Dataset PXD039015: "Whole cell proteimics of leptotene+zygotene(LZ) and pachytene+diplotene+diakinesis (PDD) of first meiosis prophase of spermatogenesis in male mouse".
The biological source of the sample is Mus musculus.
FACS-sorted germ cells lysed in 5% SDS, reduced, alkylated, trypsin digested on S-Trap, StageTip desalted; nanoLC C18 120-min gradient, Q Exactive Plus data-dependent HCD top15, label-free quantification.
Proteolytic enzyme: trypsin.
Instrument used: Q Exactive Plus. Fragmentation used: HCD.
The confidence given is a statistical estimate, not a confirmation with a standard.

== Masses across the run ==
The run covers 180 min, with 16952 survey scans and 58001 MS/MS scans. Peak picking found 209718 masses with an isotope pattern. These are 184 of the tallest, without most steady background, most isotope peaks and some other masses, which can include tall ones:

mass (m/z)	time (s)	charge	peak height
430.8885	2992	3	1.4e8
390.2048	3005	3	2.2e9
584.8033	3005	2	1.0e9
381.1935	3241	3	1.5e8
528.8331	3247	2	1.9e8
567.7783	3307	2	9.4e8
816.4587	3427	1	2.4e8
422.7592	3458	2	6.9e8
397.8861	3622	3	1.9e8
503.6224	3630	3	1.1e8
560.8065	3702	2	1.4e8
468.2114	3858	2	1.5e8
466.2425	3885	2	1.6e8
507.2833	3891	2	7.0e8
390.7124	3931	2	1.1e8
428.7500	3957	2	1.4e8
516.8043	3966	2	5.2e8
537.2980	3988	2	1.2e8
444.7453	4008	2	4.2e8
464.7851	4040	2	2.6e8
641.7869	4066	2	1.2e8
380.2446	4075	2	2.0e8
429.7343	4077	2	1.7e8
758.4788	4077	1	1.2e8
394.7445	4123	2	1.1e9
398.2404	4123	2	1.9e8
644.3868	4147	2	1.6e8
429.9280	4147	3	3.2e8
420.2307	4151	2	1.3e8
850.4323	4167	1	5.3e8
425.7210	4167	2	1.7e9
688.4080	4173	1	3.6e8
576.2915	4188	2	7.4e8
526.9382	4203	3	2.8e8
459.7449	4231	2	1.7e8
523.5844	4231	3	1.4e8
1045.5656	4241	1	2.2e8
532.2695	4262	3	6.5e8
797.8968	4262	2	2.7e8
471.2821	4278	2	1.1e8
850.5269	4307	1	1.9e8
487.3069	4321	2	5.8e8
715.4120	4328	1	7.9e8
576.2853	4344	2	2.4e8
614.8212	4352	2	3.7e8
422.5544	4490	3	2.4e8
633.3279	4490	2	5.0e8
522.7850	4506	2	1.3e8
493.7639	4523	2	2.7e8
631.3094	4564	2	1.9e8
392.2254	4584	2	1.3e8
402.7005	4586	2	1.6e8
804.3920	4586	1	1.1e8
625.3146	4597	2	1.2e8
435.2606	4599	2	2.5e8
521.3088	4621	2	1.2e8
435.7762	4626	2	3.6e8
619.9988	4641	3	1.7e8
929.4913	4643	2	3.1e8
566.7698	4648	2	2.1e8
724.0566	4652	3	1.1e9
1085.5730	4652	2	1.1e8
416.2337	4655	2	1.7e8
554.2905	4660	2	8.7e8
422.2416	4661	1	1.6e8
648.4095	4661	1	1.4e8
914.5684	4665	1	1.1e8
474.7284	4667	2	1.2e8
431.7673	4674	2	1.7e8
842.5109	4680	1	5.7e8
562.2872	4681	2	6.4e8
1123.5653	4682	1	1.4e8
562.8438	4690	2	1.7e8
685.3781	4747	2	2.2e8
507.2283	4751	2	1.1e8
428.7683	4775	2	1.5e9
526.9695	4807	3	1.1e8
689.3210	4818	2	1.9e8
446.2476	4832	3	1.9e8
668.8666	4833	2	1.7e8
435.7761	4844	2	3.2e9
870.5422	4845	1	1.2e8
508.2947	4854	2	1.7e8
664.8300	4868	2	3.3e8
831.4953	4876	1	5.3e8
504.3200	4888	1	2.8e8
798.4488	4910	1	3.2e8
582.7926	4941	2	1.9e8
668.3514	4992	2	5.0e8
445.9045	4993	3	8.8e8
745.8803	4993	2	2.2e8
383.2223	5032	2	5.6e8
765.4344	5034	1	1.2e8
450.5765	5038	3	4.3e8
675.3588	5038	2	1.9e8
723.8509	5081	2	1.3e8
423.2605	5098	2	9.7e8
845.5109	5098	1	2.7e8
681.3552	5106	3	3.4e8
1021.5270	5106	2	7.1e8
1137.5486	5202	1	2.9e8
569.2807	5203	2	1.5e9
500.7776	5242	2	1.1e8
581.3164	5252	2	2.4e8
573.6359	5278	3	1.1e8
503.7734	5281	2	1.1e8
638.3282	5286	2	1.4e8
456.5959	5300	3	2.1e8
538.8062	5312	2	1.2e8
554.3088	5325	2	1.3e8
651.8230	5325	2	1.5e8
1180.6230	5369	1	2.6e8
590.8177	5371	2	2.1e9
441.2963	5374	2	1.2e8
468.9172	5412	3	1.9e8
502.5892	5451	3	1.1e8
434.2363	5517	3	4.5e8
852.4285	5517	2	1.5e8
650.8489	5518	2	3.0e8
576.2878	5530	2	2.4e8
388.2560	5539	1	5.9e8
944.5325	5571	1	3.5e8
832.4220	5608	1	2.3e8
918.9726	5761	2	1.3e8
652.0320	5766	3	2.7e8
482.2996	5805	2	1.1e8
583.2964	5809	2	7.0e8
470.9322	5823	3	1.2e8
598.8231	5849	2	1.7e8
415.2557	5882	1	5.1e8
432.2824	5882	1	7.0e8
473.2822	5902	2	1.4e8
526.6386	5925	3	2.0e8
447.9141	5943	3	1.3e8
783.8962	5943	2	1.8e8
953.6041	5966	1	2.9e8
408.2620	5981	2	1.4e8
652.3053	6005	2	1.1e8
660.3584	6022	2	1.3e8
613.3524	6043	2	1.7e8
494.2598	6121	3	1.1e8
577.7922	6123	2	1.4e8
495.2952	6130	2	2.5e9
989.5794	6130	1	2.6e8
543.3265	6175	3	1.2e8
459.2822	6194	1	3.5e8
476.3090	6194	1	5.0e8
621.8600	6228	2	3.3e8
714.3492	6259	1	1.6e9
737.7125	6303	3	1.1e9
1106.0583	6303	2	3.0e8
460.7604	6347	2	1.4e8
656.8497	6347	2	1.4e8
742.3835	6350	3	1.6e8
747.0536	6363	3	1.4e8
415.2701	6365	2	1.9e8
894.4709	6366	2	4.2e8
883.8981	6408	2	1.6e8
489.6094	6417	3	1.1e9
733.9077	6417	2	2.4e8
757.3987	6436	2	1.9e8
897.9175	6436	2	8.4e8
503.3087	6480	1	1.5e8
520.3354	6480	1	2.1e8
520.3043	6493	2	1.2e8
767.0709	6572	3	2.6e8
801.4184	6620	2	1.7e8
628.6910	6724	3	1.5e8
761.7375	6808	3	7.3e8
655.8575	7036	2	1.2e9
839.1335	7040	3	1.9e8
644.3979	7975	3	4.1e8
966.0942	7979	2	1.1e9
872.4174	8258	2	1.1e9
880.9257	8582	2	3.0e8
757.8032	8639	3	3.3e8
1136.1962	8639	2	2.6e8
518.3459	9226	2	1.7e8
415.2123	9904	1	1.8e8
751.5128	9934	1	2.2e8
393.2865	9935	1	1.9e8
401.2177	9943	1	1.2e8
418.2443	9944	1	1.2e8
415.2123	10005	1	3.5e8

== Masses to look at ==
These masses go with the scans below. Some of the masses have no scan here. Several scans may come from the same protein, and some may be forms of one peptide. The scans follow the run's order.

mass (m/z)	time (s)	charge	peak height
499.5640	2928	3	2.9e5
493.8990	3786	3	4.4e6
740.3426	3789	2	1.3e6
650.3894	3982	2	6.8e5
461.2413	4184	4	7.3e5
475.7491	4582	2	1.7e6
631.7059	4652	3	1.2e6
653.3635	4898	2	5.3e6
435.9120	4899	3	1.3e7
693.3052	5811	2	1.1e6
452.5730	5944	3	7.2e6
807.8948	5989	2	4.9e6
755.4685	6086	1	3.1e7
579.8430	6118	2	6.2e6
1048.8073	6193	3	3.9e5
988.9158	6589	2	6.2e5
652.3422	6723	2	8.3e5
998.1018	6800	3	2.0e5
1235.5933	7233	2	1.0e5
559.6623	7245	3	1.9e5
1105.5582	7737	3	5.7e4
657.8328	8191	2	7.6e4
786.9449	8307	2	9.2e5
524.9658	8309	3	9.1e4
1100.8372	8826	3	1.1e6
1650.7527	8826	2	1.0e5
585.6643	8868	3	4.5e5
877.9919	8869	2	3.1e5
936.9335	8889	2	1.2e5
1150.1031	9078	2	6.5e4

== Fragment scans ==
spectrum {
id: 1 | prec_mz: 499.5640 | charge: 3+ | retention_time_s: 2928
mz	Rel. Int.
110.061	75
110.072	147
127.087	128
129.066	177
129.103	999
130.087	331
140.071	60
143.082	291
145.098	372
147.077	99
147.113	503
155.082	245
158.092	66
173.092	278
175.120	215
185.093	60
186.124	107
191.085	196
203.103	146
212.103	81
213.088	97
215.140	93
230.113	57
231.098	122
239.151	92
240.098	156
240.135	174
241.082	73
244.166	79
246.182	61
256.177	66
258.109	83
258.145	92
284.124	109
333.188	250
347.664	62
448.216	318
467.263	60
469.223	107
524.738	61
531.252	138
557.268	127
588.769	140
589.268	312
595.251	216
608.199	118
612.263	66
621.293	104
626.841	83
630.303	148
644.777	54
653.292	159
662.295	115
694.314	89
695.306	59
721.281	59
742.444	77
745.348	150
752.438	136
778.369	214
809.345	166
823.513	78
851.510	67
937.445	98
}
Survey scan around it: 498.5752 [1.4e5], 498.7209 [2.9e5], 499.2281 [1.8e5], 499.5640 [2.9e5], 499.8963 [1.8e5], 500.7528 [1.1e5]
Assignments: 175.120 -> y1, 333.188 -> y3, 448.216 -> y4, 595.251 -> y5, 694.314 -> y6, 347.664 -> y6++, 809.345 -> y7, 937.445 -> y8, 469.223 -> y8++, 662.295 -> y11++, 173.092 -> b2, 524.738 -> b9++, 158.092 -> y1-NH3, 531.252 -> y5-CH4SO, 745.348 -> y7-CH4SO, 588.769 -> y10-H2O++, 589.268 -> y10-NH3++, 653.292 -> y11-H2O++, 155.082 -> b2-H2O, 284.124 -> b3-H2O, 145.098 -> a2
Possible peptides:
1) ATEQEKDVM(ox)DSAR picked at isotope +1	0.99

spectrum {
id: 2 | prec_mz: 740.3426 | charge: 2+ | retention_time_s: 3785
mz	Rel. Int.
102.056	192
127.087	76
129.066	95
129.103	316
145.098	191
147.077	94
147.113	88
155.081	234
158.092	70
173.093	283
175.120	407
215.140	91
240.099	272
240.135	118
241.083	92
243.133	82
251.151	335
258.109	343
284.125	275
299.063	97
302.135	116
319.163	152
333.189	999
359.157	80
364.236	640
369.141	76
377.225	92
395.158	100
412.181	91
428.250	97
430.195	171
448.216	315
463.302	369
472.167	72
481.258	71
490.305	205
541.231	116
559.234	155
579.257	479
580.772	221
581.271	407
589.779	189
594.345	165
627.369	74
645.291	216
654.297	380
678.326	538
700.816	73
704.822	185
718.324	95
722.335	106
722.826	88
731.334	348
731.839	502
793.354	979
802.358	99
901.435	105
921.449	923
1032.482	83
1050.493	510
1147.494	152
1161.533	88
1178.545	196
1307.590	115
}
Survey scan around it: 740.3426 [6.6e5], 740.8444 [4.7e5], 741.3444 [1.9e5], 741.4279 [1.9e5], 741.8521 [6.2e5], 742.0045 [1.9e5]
Assignments: 175.120 -> y1, 333.189 -> y3, 448.216 -> y4, 579.257 -> y5, 678.326 -> y6, 793.354 -> y7, 921.449 -> y8, 1050.493 -> y9, 1178.545 -> y10, 589.779 -> y10++, 1307.590 -> y11, 654.297 -> y11++, 704.822 -> y12++, 173.093 -> b2, 302.135 -> b3, 430.195 -> b4, 559.234 -> b5, 802.358 -> b7, 901.435 -> b8, 1032.482 -> b9, 1147.494 -> b10, 158.092 -> y1-NH3, 1161.533 -> y10-NH3, 580.772 -> y10-H2O++, 581.271 -> y10-NH3++, 645.291 -> y11-H2O++, 155.081 -> b2-H2O, 284.125 -> b3-H2O, 412.181 -> b4-H2O, 541.231 -> b5-H2O, 145.098 -> a2, 731.334 -> p-H2O++, 731.839 -> p-NH3++, 240.099 -> internal-EQ-H2O, 258.109 -> internal-EQ, 359.157 -> internal-TEQ, 102.056 -> imm(E)
Possible peptides:
1) ATEQEKDVMDSAR	0.99

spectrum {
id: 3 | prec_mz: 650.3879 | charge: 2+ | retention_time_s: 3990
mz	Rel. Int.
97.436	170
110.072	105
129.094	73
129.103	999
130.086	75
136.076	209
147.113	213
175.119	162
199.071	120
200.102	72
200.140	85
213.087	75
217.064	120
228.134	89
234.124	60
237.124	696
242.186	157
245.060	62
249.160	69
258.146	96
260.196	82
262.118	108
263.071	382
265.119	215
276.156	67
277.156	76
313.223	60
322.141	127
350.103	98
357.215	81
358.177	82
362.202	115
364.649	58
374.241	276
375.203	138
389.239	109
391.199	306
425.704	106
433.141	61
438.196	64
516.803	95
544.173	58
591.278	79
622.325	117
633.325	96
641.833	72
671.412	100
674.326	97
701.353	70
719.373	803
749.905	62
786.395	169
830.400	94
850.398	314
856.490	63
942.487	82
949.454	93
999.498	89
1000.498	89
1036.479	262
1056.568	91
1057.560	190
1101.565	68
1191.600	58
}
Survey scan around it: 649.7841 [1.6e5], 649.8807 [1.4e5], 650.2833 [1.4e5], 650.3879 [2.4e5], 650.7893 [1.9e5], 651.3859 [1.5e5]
Assignments: none
Possible peptides: no confident match

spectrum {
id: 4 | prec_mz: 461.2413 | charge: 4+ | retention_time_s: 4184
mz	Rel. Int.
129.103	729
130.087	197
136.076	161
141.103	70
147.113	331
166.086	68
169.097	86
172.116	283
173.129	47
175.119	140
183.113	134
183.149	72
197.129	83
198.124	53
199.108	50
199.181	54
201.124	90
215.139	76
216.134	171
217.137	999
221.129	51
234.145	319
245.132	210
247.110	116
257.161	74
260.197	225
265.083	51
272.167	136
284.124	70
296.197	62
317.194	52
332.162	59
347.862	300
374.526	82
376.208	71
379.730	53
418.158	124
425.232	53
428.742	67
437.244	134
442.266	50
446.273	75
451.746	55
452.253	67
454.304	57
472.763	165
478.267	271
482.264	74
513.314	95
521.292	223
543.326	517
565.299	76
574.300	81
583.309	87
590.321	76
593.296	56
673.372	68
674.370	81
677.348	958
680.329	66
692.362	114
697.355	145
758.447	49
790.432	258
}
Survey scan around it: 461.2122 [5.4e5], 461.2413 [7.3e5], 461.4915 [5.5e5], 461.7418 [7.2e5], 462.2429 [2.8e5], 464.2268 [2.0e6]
Assignments: 147.113 -> y1, 583.309 -> y5, 201.124 -> b2, 129.103 -> y1-H2O, 130.087 -> y1-NH3, 183.113 -> b2-H2O, 173.129 -> a2
Possible peptides:
1) TVTVKEDQVMQQNPPK	0.50
2) EQIFRRFEQEMLSK picked at isotope +1	0.20
More than one sequence is compatible with the scan.

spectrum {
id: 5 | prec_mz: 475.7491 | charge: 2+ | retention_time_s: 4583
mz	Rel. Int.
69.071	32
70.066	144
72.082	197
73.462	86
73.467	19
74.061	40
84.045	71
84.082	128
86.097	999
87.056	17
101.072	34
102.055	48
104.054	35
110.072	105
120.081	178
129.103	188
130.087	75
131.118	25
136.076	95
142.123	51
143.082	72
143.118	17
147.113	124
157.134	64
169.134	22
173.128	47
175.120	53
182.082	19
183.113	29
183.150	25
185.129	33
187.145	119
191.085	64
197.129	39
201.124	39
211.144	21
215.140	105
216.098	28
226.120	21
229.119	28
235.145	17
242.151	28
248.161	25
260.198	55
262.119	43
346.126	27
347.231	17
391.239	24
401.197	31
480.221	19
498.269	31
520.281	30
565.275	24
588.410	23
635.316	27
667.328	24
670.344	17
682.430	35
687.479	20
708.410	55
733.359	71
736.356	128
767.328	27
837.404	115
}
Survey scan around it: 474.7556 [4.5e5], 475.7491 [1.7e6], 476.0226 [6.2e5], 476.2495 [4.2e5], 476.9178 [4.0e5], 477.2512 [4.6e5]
Assignments: 147.113 -> y1, 260.198 -> y2, 391.239 -> y3, 520.281 -> y4, 736.356 -> y6, 837.404 -> y7, 215.140 -> b2, 129.103 -> y1-H2O, 130.087 -> y1-NH3, 197.129 -> b2-H2O, 187.145 -> a2, 346.126 -> internal-TDE, 74.061 -> imm(T), 84.045 -> imm(E-H2O), 84.082 -> imm(K-NH3), 86.097 -> imm(L/I), 102.055 -> imm(E), 104.054 -> imm(M)
Possible peptides:
1) ITTDEMIK	0.99

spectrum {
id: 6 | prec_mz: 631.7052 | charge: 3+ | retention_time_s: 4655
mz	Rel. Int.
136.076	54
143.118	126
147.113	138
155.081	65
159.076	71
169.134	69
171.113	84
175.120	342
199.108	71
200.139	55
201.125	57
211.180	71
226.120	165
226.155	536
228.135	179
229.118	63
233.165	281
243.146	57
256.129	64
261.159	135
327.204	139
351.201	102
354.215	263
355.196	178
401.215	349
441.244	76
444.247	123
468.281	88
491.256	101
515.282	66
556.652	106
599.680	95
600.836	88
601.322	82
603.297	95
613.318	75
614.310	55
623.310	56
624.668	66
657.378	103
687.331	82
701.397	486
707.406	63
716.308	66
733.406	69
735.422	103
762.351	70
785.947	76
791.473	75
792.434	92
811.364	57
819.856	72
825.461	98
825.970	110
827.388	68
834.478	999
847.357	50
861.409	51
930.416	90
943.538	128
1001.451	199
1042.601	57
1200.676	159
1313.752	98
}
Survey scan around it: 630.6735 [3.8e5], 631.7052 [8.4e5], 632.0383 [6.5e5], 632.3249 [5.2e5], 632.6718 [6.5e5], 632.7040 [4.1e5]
Assignments: 175.120 -> y1, 491.256 -> y5, 701.397 -> y7, 351.201 -> y7++, 943.538 -> y9, 1042.601 -> y10, 1200.676 -> y12, 600.836 -> y12++, 1313.752 -> y13, 657.378 -> y13++, 735.422 -> y15++, 785.947 -> y16++, 834.478 -> y17++, 556.652 -> y17+++, 226.155 -> b2, 825.461 -> y17-H2O++, 825.970 -> y17-NH3++, 143.118 -> internal-LG-CO, 159.076 -> internal-TG, 171.113 -> internal-LG, 199.108 -> internal-PT, 201.125 -> internal-TV, 243.146 -> internal-NK, 256.129 -> internal-PTG, 327.204 -> internal-KPT, 355.196 -> internal-PTGV, 468.281 -> internal-PTGVL
Possible peptides:
1) PKPTGVLGTVNKPLSATGR	0.99

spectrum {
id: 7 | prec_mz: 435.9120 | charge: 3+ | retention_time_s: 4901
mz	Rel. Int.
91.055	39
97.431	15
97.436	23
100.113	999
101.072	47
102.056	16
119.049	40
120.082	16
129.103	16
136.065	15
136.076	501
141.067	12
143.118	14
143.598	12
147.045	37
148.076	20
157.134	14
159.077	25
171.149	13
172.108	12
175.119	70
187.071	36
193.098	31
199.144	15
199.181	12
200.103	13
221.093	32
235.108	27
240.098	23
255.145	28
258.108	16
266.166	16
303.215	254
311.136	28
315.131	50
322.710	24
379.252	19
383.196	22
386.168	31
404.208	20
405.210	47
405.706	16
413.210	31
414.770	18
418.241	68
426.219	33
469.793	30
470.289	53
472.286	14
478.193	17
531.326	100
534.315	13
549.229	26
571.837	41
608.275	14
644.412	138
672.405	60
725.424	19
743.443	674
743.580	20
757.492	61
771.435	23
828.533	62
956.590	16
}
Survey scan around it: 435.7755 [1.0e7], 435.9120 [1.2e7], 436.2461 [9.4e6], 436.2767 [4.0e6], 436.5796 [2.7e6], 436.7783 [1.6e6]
Assignments: 175.119 -> y1, 303.215 -> y2, 418.241 -> y3, 531.326 -> y4, 266.166 -> y4++, 644.412 -> y5, 322.710 -> y5++, 757.492 -> y6, 379.252 -> y6++, 828.533 -> y7, 414.770 -> y7++, 956.590 -> y8, 571.837 -> y10++, 221.093 -> b2, 478.193 -> b4, 549.229 -> b5, 143.598 -> y2-NH3++, 469.793 -> y8-H2O++, 470.289 -> y8-NH3++, 534.315 -> y9-H2O++, 193.098 -> a2, 315.131 -> internal-GEQ, 386.168 -> internal-GEQA, 101.072 -> imm(Q), 102.056 -> imm(E), 136.076 -> imm(Y)
Possible peptides:
1) YGEQALLIDKR	0.99

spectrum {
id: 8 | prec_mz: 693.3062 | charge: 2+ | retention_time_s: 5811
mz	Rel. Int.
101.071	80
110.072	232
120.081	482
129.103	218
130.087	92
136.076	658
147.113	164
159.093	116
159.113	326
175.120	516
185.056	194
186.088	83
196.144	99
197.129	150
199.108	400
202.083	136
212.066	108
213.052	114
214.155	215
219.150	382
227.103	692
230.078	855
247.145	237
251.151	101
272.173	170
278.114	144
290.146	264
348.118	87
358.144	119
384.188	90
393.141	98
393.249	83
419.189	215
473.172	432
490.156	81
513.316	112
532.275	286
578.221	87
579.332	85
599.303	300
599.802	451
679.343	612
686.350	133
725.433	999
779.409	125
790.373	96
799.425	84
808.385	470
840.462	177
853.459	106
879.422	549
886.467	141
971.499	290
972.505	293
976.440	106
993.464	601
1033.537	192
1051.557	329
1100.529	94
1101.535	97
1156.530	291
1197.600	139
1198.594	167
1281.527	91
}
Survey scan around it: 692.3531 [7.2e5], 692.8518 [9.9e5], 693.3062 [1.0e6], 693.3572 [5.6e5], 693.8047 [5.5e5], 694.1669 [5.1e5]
Assignments: 175.120 -> y1, 290.146 -> y2, 419.189 -> y3, 532.275 -> y4, 679.343 -> y5, 808.385 -> y6, 879.422 -> y7, 993.464 -> y8, 1156.530 -> y9, 230.078 -> b2, 393.141 -> b3, 578.221 -> b5, 790.373 -> y6-H2O, 976.440 -> y8-NH3, 212.066 -> b2-H2O, 213.052 -> b2-NH3, 490.156 -> b4-NH3, 202.083 -> a2, 186.088 -> internal-NA, 278.114 -> internal-NY, 120.081 -> imm(F), 136.076 -> imm(Y)
Possible peptides:
1) DNYNAEFLEDR	0.99
Another precursor seems to contribute: SVPEMDPAATIPR [z=2] - 272.173 -> y2, 725.433 -> y7, 840.462 -> y8, 971.499 -> y9, 1197.600 -> y11

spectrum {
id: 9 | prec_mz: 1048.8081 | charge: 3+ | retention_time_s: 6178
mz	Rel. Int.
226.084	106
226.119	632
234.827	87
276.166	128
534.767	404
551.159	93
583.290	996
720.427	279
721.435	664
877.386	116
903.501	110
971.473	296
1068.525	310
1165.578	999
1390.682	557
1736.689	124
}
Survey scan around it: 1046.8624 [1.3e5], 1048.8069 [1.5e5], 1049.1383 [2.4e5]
Assignments: 971.473 -> y9, 1068.525 -> y10, 534.767 -> y10++, 1165.578 -> y11, 583.290 -> y11++, 1390.682 -> y13, 226.084 -> b2-NH3, 1736.689 -> b20-NH3, 226.119 -> internal-PQ
Possible peptides:
1) QNSSSSSQGSSSNSGGGSGIPQPPPGMSFYAAK picked at isotope +1	0.55

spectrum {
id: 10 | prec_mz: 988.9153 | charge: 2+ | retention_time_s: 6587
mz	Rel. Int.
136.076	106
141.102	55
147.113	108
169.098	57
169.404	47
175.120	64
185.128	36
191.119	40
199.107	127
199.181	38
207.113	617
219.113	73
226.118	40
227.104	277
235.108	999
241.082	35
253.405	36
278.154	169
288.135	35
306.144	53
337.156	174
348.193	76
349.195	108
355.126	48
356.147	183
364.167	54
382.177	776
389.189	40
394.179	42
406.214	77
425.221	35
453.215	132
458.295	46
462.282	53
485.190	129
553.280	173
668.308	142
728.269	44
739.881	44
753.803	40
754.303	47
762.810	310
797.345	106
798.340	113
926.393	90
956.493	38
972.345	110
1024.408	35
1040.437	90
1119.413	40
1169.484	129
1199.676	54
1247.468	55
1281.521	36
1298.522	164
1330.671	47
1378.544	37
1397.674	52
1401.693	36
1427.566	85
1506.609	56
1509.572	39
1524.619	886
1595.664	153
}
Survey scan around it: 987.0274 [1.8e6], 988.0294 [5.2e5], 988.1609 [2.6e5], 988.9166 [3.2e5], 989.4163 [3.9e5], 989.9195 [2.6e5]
Assignments: 147.113 -> y1, 278.154 -> y2, 406.214 -> y3, 553.280 -> y4, 668.308 -> y5, 797.345 -> y6, 926.393 -> y7, 1040.437 -> y8, 1169.484 -> y9, 1298.522 -> y10, 1427.566 -> y11, 1524.619 -> y12, 762.810 -> y12++, 1595.664 -> y13, 235.108 -> b2, 382.177 -> b3, 453.215 -> b4, 389.189 -> y3-NH3, 1506.609 -> y12-H2O, 753.803 -> y12-H2O++, 754.303 -> y12-NH3++, 364.167 -> b3-H2O, 207.113 -> a2, 425.221 -> a4, 141.102 -> internal-AP-CO, 169.098 -> internal-AP, 191.119 -> internal-FA-CO, 199.107 -> internal-PE-CO, 219.113 -> internal-FA, 227.104 -> internal-PE, 356.147 -> internal-PEE, 485.190 -> internal-PEEE
Possible peptides:
1) SFFAPEEENEEDFQMK	0.99

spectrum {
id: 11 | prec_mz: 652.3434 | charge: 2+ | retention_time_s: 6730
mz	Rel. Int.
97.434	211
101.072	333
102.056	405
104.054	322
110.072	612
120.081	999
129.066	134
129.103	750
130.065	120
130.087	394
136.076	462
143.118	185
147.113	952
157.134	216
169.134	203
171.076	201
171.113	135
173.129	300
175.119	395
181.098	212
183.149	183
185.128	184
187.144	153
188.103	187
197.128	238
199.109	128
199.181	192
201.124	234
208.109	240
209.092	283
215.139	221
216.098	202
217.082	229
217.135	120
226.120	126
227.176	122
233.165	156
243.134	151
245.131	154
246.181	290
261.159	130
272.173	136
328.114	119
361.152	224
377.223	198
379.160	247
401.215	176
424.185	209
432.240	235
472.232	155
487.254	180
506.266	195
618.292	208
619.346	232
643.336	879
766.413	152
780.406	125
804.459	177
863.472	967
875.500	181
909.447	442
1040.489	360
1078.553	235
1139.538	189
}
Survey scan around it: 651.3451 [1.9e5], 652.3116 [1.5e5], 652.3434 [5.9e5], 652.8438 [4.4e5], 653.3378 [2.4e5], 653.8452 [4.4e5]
Assignments: 147.113 -> y1, 246.181 -> y2, 377.223 -> y3, 506.266 -> y4, 619.346 -> y5, 766.413 -> y6, 863.472 -> y7, 432.240 -> y7++, 1078.553 -> y9, 226.120 -> b2, 129.103 -> y1-H2O, 130.087 -> y1-NH3, 208.109 -> b2-H2O, 209.092 -> b2-NH3, 424.185 -> b4-NH3, 780.406 -> b7-H2O, 909.447 -> b8-H2O, 1040.489 -> b9-H2O, 101.072 -> a1, 643.336 -> p-H2O++, 171.113 -> internal-PT-CO, 181.098 -> internal-PT-H2O, 188.103 -> internal-TN-CO, 199.109 -> internal-PT, 215.139 -> internal-LE-CO, 216.098 -> internal-TN, 217.135 -> internal-PF-CO, 233.165 -> internal-FL-CO, 243.134 -> internal-LE, 245.131 -> internal-PF, 261.159 -> internal-FL, 487.254 -> internal-PFLE, 102.056 -> imm(E), 104.054 -> imm(M), 120.081 -> imm(F)
Possible peptides:
1) QPTNPFLEMVK	0.99

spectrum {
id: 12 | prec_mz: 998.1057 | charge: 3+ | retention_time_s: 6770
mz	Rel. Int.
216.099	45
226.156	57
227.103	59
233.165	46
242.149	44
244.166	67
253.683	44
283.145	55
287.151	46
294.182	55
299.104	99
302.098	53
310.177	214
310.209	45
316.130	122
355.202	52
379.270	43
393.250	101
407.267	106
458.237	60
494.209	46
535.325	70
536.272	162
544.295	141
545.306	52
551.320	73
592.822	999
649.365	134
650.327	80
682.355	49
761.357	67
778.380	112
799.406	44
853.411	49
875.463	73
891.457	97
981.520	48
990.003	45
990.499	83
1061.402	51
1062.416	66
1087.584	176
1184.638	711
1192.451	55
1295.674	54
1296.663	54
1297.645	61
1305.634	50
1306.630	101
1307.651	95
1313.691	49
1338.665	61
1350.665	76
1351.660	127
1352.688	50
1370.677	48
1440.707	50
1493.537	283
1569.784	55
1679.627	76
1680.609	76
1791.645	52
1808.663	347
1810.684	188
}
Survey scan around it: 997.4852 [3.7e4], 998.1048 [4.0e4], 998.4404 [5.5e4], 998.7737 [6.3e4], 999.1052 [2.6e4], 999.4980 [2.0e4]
Assignments: 310.177 -> y2, 536.272 -> y4, 650.327 -> y5, 778.380 -> y6, 891.457 -> y7, 1087.584 -> y9, 544.295 -> y9++, 1184.638 -> y10, 592.822 -> y10++, 1313.691 -> y11, 226.156 -> b2, 355.202 -> b3, 1061.402 -> b8, 1192.451 -> b9, 1493.537 -> b12, 1679.627 -> b13, 1808.663 -> b14, 761.357 -> y6-NH3, 1295.674 -> y11-H2O, 1296.663 -> y11-NH3, 227.103 -> b4-NH3++, 1791.645 -> b14-NH3, 242.149 -> internal-IQ, 294.182 -> internal-PPV, 302.098 -> internal-DGE, 316.130 -> internal-EW, 407.267 -> internal-PPVI, 535.325 -> internal-PPVIQ, 649.365 -> internal-PPVIQN
Possible peptides:
1) KPEDW(diox)DEEMDGEWEPPVIQNPEYK	0.80

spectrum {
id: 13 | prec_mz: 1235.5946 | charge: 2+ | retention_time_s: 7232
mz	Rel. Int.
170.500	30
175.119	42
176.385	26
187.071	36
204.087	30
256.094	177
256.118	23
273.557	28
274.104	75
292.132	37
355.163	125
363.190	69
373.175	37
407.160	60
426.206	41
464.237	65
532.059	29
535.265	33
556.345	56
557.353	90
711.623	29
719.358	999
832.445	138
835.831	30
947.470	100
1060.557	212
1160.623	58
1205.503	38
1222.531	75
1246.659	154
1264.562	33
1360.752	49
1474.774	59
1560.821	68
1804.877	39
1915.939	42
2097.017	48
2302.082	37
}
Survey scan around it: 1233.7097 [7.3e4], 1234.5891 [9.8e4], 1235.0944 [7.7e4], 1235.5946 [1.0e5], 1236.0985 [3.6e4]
Assignments: 363.190 -> y3, 464.237 -> y4, 535.265 -> y5, 719.358 -> y7, 832.445 -> y8, 947.470 -> y9, 1060.557 -> y10, 1246.659 -> y12, 1560.821 -> y15, 1804.877 -> y17, 187.071 -> b2, 274.104 -> b3, 373.175 -> b4, 1222.531 -> b11, 1915.939 -> y18-NH3, 256.094 -> b3-H2O, 355.163 -> b4-H2O, 1205.503 -> b11-NH3, 292.132 -> internal-YQ, 407.160 -> internal-YQD
Possible peptides:
1) DASVYQDESNLSVLDIPSATSEK picked at isotope +2	0.99

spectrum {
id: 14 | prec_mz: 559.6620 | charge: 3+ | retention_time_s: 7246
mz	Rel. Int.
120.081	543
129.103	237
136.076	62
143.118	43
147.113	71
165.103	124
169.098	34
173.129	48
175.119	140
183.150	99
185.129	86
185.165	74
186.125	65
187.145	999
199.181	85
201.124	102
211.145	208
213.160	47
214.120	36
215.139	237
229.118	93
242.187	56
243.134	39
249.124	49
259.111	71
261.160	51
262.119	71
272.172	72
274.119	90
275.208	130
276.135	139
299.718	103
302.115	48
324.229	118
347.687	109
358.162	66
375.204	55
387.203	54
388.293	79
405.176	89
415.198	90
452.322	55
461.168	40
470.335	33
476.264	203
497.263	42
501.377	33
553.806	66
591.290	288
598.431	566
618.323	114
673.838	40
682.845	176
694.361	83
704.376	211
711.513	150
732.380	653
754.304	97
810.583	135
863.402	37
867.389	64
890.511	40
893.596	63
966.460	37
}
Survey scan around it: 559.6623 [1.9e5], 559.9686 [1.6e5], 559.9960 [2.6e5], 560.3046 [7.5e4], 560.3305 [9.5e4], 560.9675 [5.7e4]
Assignments: 147.113 -> y1, 275.208 -> y2, 388.293 -> y3, 501.377 -> y4, 598.431 -> y5, 299.718 -> y5++, 711.513 -> y6, 810.583 -> y7, 276.135 -> b2, 405.176 -> b3, 754.304 -> b6, 867.389 -> b7, 966.460 -> b8, 129.103 -> y1-H2O, 259.111 -> b2-NH3, 324.229 -> internal-IPL, 452.322 -> internal-PLIK, 120.081 -> imm(F)
Possible peptides:
1) FQEFSDIVIPLIKK	0.99

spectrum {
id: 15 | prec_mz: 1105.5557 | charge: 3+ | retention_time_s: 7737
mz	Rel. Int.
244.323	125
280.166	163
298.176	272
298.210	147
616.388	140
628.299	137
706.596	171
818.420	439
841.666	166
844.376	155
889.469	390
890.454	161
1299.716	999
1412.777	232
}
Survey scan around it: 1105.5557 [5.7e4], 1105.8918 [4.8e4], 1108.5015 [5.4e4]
Assignments: 818.420 -> y8, 889.469 -> y9, 1299.716 -> y13, 1412.777 -> y14, 844.376 -> b7, 280.166 -> internal-LPS-H2O, 298.176 -> internal-LPS, 298.210 -> internal-IIA
Possible peptides:
1) EKDQDDITGVSEDGEGIILPSIIAPSSLASEK picked at isotope +1	0.55
2) EKDQ(deam)DDITGVSEDGEGIILPSIIAPSSLASEK	0.05
Deamidation and a 13C precursor both add about 1 Da.

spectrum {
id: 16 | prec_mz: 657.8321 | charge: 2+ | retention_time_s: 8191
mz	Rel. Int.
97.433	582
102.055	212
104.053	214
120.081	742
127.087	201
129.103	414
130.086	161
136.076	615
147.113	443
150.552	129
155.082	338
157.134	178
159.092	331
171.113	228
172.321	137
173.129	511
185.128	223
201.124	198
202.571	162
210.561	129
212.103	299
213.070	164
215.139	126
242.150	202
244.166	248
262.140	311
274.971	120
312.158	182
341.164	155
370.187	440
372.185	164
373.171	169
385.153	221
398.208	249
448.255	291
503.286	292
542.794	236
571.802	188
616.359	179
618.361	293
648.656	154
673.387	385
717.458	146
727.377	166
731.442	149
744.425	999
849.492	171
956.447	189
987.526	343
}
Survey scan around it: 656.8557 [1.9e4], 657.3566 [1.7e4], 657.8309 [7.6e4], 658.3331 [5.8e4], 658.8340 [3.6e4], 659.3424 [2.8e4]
Assignments: 147.113 -> y1, 262.140 -> y2, 503.286 -> y4, 616.359 -> y5, 673.387 -> y6, 744.425 -> y7, 987.526 -> y9, 542.794 -> y10++, 385.153 -> b4, 129.103 -> y1-H2O, 130.086 -> y1-NH3, 372.185 -> y3-H2O, 373.171 -> y3-NH3, 213.070 -> b2-H2O, 212.103 -> internal-GPG, 242.150 -> internal-AGL, 104.053 -> imm(M), 159.092 -> imm(W)
Possible peptides:
1) (ac)-MGPGWAGLLQDK	0.99

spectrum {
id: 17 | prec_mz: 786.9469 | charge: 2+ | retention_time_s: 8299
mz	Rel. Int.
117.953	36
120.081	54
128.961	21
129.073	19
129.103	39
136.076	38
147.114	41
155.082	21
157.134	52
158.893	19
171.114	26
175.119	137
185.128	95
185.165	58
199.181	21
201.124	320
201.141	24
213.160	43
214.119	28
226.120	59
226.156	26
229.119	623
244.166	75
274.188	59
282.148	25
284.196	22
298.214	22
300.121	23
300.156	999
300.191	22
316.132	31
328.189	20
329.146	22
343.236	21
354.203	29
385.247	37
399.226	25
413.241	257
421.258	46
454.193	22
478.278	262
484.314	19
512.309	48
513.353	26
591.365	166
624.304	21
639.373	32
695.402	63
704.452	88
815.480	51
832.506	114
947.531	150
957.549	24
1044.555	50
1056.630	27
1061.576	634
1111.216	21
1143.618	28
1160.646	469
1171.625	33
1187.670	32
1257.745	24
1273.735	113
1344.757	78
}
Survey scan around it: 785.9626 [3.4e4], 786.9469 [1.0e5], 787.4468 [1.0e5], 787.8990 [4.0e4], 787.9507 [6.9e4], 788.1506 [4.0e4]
Assignments: 175.119 -> y1, 274.188 -> y2, 421.258 -> y3, 478.278 -> y4, 591.365 -> y5, 704.452 -> y6, 832.506 -> y7, 947.531 -> y8, 1061.576 -> y9, 1160.646 -> y10, 1273.735 -> y11, 1344.757 -> y12, 229.119 -> b2, 300.156 -> b3, 413.241 -> b4, 512.309 -> b5, 815.480 -> y7-NH3, 1044.555 -> y9-NH3, 1143.618 -> y10-NH3, 282.148 -> b3-H2O, 201.124 -> a2, 385.247 -> a4, 484.314 -> a5, 157.134 -> internal-LA-CO, 171.114 -> internal-LG, 185.128 -> internal-LA, 185.165 -> internal-LV-CO, 213.160 -> internal-LV, 214.119 -> internal-VN, 284.196 -> internal-ALV, 298.214 -> internal-LAL, 329.146 -> internal-VND, 120.081 -> imm(F)
Possible peptides:
1) DLALVNDQLLGFVR	0.99

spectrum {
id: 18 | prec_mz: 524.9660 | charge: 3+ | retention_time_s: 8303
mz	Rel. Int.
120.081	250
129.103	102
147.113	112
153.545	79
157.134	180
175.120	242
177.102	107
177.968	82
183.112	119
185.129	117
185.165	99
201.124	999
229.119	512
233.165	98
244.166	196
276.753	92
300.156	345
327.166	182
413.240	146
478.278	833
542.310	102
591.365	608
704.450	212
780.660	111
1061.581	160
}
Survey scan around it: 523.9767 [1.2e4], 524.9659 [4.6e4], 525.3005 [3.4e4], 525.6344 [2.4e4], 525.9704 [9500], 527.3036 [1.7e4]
Same neutral mass as scan 17, in a different charge state and at about the same time. The peaks in common include scan 17's b2, b3, b4, y1, y4, y5, y6 and y9.
Assignments: 175.120 -> y1, 478.278 -> y4, 591.365 -> y5, 704.450 -> y6, 1061.581 -> y9, 229.119 -> b2, 300.156 -> b3, 413.240 -> b4, 201.124 -> a2, 157.134 -> internal-LA-CO, 185.129 -> internal-LA, 120.081 -> imm(F)
Possible peptides:
1) DLALVNDQLLGFVR	0.99

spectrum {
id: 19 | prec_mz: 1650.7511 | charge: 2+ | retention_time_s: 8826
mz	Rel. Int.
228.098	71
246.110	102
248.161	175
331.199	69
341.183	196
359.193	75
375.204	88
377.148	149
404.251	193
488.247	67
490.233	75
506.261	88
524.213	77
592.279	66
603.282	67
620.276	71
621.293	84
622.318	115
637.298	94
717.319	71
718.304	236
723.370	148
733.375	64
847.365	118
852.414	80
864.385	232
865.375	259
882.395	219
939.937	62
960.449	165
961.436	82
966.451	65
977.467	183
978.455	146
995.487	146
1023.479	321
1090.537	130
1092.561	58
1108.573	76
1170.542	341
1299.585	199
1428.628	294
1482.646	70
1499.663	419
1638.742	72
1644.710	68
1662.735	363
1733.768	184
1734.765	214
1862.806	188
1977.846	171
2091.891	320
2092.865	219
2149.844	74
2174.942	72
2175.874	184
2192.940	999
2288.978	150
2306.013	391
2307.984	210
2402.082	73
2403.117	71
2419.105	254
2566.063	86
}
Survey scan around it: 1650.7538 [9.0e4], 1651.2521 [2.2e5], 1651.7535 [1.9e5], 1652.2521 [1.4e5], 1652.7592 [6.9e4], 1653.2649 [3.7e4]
Assignments: 248.161 -> y2, 404.251 -> y4, 622.318 -> y5, 723.370 -> y6, 852.414 -> y7, 966.451 -> y8, 1023.479 -> y9, 1170.542 -> y10, 1299.585 -> y11, 1428.628 -> y12, 1499.663 -> y13, 1662.735 -> y14, 1733.768 -> y15, 1862.806 -> y16, 1977.846 -> y17, 2091.891 -> y18, 2192.940 -> y19, 2306.013 -> y20, 2419.105 -> y21, 246.110 -> b3, 359.193 -> b4, 506.261 -> b5, 621.293 -> b6, 882.395 -> b8, 995.487 -> b9, 1108.573 -> b10, 1638.742 -> b15, 1482.646 -> y13-NH3, 1644.710 -> y14-H2O, 2174.942 -> y19-H2O, 2175.874 -> y19-NH3, 2288.978 -> y20-NH3, 2402.082 -> y21-NH3, 228.098 -> b3-H2O, 341.183 -> b4-H2O, 488.247 -> b5-H2O, 603.282 -> b6-H2O, 717.319 -> b7-H2O, 718.304 -> b7-NH3, 864.385 -> b8-H2O, 865.375 -> b8-NH3, 977.467 -> b9-H2O, 978.455 -> b9-NH3, 1090.537 -> b10-H2O, 331.199 -> a4, 375.204 -> internal-NFL, 377.148 -> internal-FDN, 490.233 -> internal-IFDN, 524.213 -> internal-FDNF, 1734.765 -> y15 13C
Possible peptides:
1) SGTIFDNFLITNDEAYAEEFGNETW(diox)GVTK	0.90

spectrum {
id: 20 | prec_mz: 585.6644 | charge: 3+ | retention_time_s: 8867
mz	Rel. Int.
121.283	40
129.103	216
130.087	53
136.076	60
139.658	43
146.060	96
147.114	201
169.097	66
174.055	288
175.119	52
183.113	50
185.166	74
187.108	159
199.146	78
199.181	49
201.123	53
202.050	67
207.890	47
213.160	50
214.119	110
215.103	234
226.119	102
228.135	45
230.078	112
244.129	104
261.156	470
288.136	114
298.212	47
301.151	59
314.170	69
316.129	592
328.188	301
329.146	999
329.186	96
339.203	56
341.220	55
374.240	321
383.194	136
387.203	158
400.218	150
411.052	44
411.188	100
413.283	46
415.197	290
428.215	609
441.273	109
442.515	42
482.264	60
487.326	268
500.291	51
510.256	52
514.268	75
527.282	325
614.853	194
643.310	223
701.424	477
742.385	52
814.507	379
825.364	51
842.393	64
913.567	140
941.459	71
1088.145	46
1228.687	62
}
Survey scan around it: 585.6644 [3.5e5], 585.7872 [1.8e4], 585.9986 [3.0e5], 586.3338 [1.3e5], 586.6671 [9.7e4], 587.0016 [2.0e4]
Assignments: 147.114 -> y1, 261.156 -> y2, 374.240 -> y3, 487.326 -> y4, 701.424 -> y6, 814.507 -> y7, 913.567 -> y8, 1228.687 -> y10, 614.853 -> y10++, 214.119 -> b2, 329.146 -> b3, 428.215 -> b4, 527.282 -> b5, 842.393 -> b7, 941.459 -> b8, 129.103 -> y1-H2O, 130.087 -> y1-NH3, 244.129 -> y2-NH3, 411.188 -> b4-NH3, 510.256 -> b5-NH3, 301.151 -> a3, 400.218 -> a4, 185.166 -> internal-VL-CO, 187.108 -> internal-DV-CO, 199.146 -> internal-VV, 213.160 -> internal-VL, 215.103 -> internal-DV, 228.135 -> internal-LN, 230.078 -> internal-ND, 288.136 -> internal-PW(diox)-CO, 314.170 -> internal-DVV, 316.129 -> internal-PW(diox), 328.188 -> internal-VLD, 341.220 -> internal-ILN, 415.197 -> internal-VPW(diox), 441.273 -> internal-LDVI, 514.268 -> internal-VVPW(diox), 643.310 -> internal-PW(diox)VLD
Possible peptides:
1) VNDVVPW(diox)VLDVILNK	0.90

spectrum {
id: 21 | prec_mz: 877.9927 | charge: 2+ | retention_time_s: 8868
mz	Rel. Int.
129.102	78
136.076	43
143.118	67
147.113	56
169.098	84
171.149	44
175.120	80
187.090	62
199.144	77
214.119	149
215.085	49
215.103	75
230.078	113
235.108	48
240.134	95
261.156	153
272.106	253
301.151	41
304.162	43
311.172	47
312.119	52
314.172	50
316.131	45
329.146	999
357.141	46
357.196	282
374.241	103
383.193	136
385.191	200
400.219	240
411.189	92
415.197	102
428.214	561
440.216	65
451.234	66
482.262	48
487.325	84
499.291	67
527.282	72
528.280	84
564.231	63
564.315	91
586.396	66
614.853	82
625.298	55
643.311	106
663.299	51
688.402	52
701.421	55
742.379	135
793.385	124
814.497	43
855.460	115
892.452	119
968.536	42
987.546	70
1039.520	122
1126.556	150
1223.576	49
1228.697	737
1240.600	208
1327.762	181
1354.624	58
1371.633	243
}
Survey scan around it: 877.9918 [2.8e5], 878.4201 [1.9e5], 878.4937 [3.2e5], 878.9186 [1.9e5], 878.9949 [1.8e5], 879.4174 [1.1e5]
The same neutral mass as scan 20, in a different charge state and at about the same time. Shared peaks include scan 20's y1, y2, y3, y4, y6, y7, y10 and y10++.
Assignments: 147.113 -> y1, 261.156 -> y2, 374.241 -> y3, 487.325 -> y4, 586.396 -> y5, 701.421 -> y6, 814.497 -> y7, 1228.697 -> y10, 614.853 -> y10++, 1327.762 -> y11, 214.119 -> b2, 329.146 -> b3, 428.214 -> b4, 527.282 -> b5, 129.102 -> y1-H2O, 312.119 -> b3-NH3, 411.189 -> b4-NH3, 301.151 -> a3, 400.219 -> a4, 499.291 -> a5, 171.149 -> internal-VV-CO, 199.144 -> internal-VV, 215.103 -> internal-DV, 230.078 -> internal-ND, 314.172 -> internal-DVV, 316.131 -> internal-PW(diox), 415.197 -> internal-VPW(diox), 528.280 -> internal-PW(diox)VL, 643.311 -> internal-PW(diox)VLD, 742.379 -> internal-PW(diox)VLDV
Possible peptides:
1) VNDVVPW(diox)VLDVILNK	0.85

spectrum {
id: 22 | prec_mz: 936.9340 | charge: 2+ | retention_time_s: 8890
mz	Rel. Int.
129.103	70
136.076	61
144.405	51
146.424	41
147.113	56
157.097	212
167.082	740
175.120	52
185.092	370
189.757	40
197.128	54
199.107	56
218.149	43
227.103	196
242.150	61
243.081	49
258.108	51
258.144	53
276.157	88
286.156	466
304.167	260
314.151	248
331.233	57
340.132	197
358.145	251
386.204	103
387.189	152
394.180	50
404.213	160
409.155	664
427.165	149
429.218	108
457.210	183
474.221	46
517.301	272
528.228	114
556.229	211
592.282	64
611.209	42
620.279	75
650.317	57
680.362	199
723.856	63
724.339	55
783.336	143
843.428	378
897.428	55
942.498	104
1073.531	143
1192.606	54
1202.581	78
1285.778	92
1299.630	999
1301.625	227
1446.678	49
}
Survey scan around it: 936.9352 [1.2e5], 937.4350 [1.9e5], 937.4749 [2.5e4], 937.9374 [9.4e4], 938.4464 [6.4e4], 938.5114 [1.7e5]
Assignments: 147.113 -> y1, 276.157 -> y2, 404.213 -> y3, 517.301 -> y4, 680.362 -> y5, 843.428 -> y6, 942.498 -> y7, 1073.531 -> y8, 1202.581 -> y9, 1299.630 -> y10, 650.317 -> y10++, 1446.678 -> y11, 723.856 -> y11++, 243.081 -> b2, 340.132 -> b3, 427.165 -> b4, 129.103 -> y1-H2O, 258.144 -> y2-H2O, 386.204 -> y3-H2O, 387.189 -> y3-NH3, 409.155 -> b4-H2O, 556.229 -> b5-H2O, 157.097 -> internal-PS-CO, 167.082 -> internal-PS-H2O, 185.092 -> internal-PS, 199.107 -> internal-PE-CO, 227.103 -> internal-PE, 242.150 -> internal-IQ, 258.108 -> internal-QE, 358.145 -> internal-PEM, 394.180 -> internal-MVY, 457.210 -> internal-PEMV, 620.279 -> internal-PEMVY, 783.336 -> internal-PEMVYY, 136.076 -> imm(Y)
Possible peptides:
1) (pyro)-QMPSFPEMVYYIQEK	0.99

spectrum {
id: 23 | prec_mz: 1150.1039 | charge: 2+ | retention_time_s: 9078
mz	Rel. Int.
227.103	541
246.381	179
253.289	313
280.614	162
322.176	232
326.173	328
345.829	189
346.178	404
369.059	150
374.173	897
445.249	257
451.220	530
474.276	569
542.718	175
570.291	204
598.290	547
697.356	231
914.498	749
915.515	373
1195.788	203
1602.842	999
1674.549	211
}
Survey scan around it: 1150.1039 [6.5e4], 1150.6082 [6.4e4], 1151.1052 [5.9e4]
Assignments: 474.276 -> y4, 914.498 -> y8, 1602.842 -> y14, 322.176 -> b3, 451.220 -> b4, 598.290 -> b5, 697.356 -> b6, 570.291 -> a5, 227.103 -> internal-PE, 326.173 -> internal-PLD, 374.173 -> internal-PEF
Possible peptides:
1) (pyro)-QLPEFVPLDYSIPTEIPVMK	0.90

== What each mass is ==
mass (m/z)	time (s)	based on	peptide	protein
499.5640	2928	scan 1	ATEQEKDVM(ox)DSAR picked at isotope +1	Ecpas
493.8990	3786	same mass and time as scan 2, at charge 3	ATEQEKDVMDSAR	Ecpas
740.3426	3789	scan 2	ATEQEKDVMDSAR	Ecpas
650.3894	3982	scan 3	no label	-
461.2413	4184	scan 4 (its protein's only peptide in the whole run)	TVTVKEDQVMQQNPPK (only a guess)	Myh7, if the peptide is right (rests on one peptide)
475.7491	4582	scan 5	ITTDEMIK	Pds5a
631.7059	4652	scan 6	PKPTGVLGTVNKPLSATGR	Pds5a
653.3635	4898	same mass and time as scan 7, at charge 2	YGEQALLIDKR	Fkbp6
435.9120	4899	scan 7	YGEQALLIDKR	Fkbp6
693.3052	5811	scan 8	DNYNAEFLEDR	Snx16
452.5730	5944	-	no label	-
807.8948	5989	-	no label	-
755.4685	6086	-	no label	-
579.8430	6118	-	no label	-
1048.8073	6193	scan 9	QNSSSSSQGSSSNSGGGSGIPQPPPGMSFYAAK picked at isotope +1 (uncertain)	Ecpas, if the peptide is right
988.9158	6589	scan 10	SFFAPEEENEEDFQMK	Taf1
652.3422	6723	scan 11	QPTNPFLEMVK	Pds5a
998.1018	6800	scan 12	KPEDW(diox)DEEMDGEWEPPVIQNPEYK (uncertain)	Calr, if the peptide is right
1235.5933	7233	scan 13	DASVYQDESNLSVLDIPSATSEK picked at isotope +2	Taf1
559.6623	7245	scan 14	FQEFSDIVIPLIKK	Ecpas
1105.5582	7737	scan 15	EKDQDDITGVSEDGEGIILPSIIAPSSLASEK picked at isotope +1 (uncertain)	Taf1, if the peptide is right
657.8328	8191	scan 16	(ac)-MGPGWAGLLQDK	Taf1
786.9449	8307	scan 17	DLALVNDQLLGFVR	Pds5a
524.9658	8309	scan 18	DLALVNDQLLGFVR	Pds5a
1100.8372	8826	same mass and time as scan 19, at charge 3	SGTIFDNFLITNDEAYAEEFGNETW(diox)GVTK	Calr
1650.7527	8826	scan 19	SGTIFDNFLITNDEAYAEEFGNETW(diox)GVTK	Calr
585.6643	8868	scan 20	VNDVVPW(diox)VLDVILNK	Ecpas
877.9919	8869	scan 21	VNDVVPW(diox)VLDVILNK	Ecpas
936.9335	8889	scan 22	(pyro)-QMPSFPEMVYYIQEK	Ecpas
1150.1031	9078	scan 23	(pyro)-QLPEFVPLDYSIPTEIPVMK	Mrps30

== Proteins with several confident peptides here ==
- Scans 1, 2, 14, 20, 21 and 22: 4 peptides of Proteasome adapter and scaffold protein ECM29 (Ecpas, Q6PDI5). These scans cover residues 548-562, 930-944, 1314-1326 and 1646-1659 of its 1840 residues. Scan 9 may belong here too.
- Scans 5, 6, 11, 17 and 18: 4 peptides of Sister chromatid cohesion protein PDS5 homolog A (Pds5a, Q6A026). These scans cover residues 35-42, 390-403, 601-611 and 1134-1152 of its 1332 residues.
- Scans 10, 13 and 16: 3 peptides of Transcription initiation factor TFIID subunit 1 (Taf1, Q80UV9). These scans cover residues 1-12, 928-943 and 1682-1704 of its 1891 residues. Scan 15 may belong here too.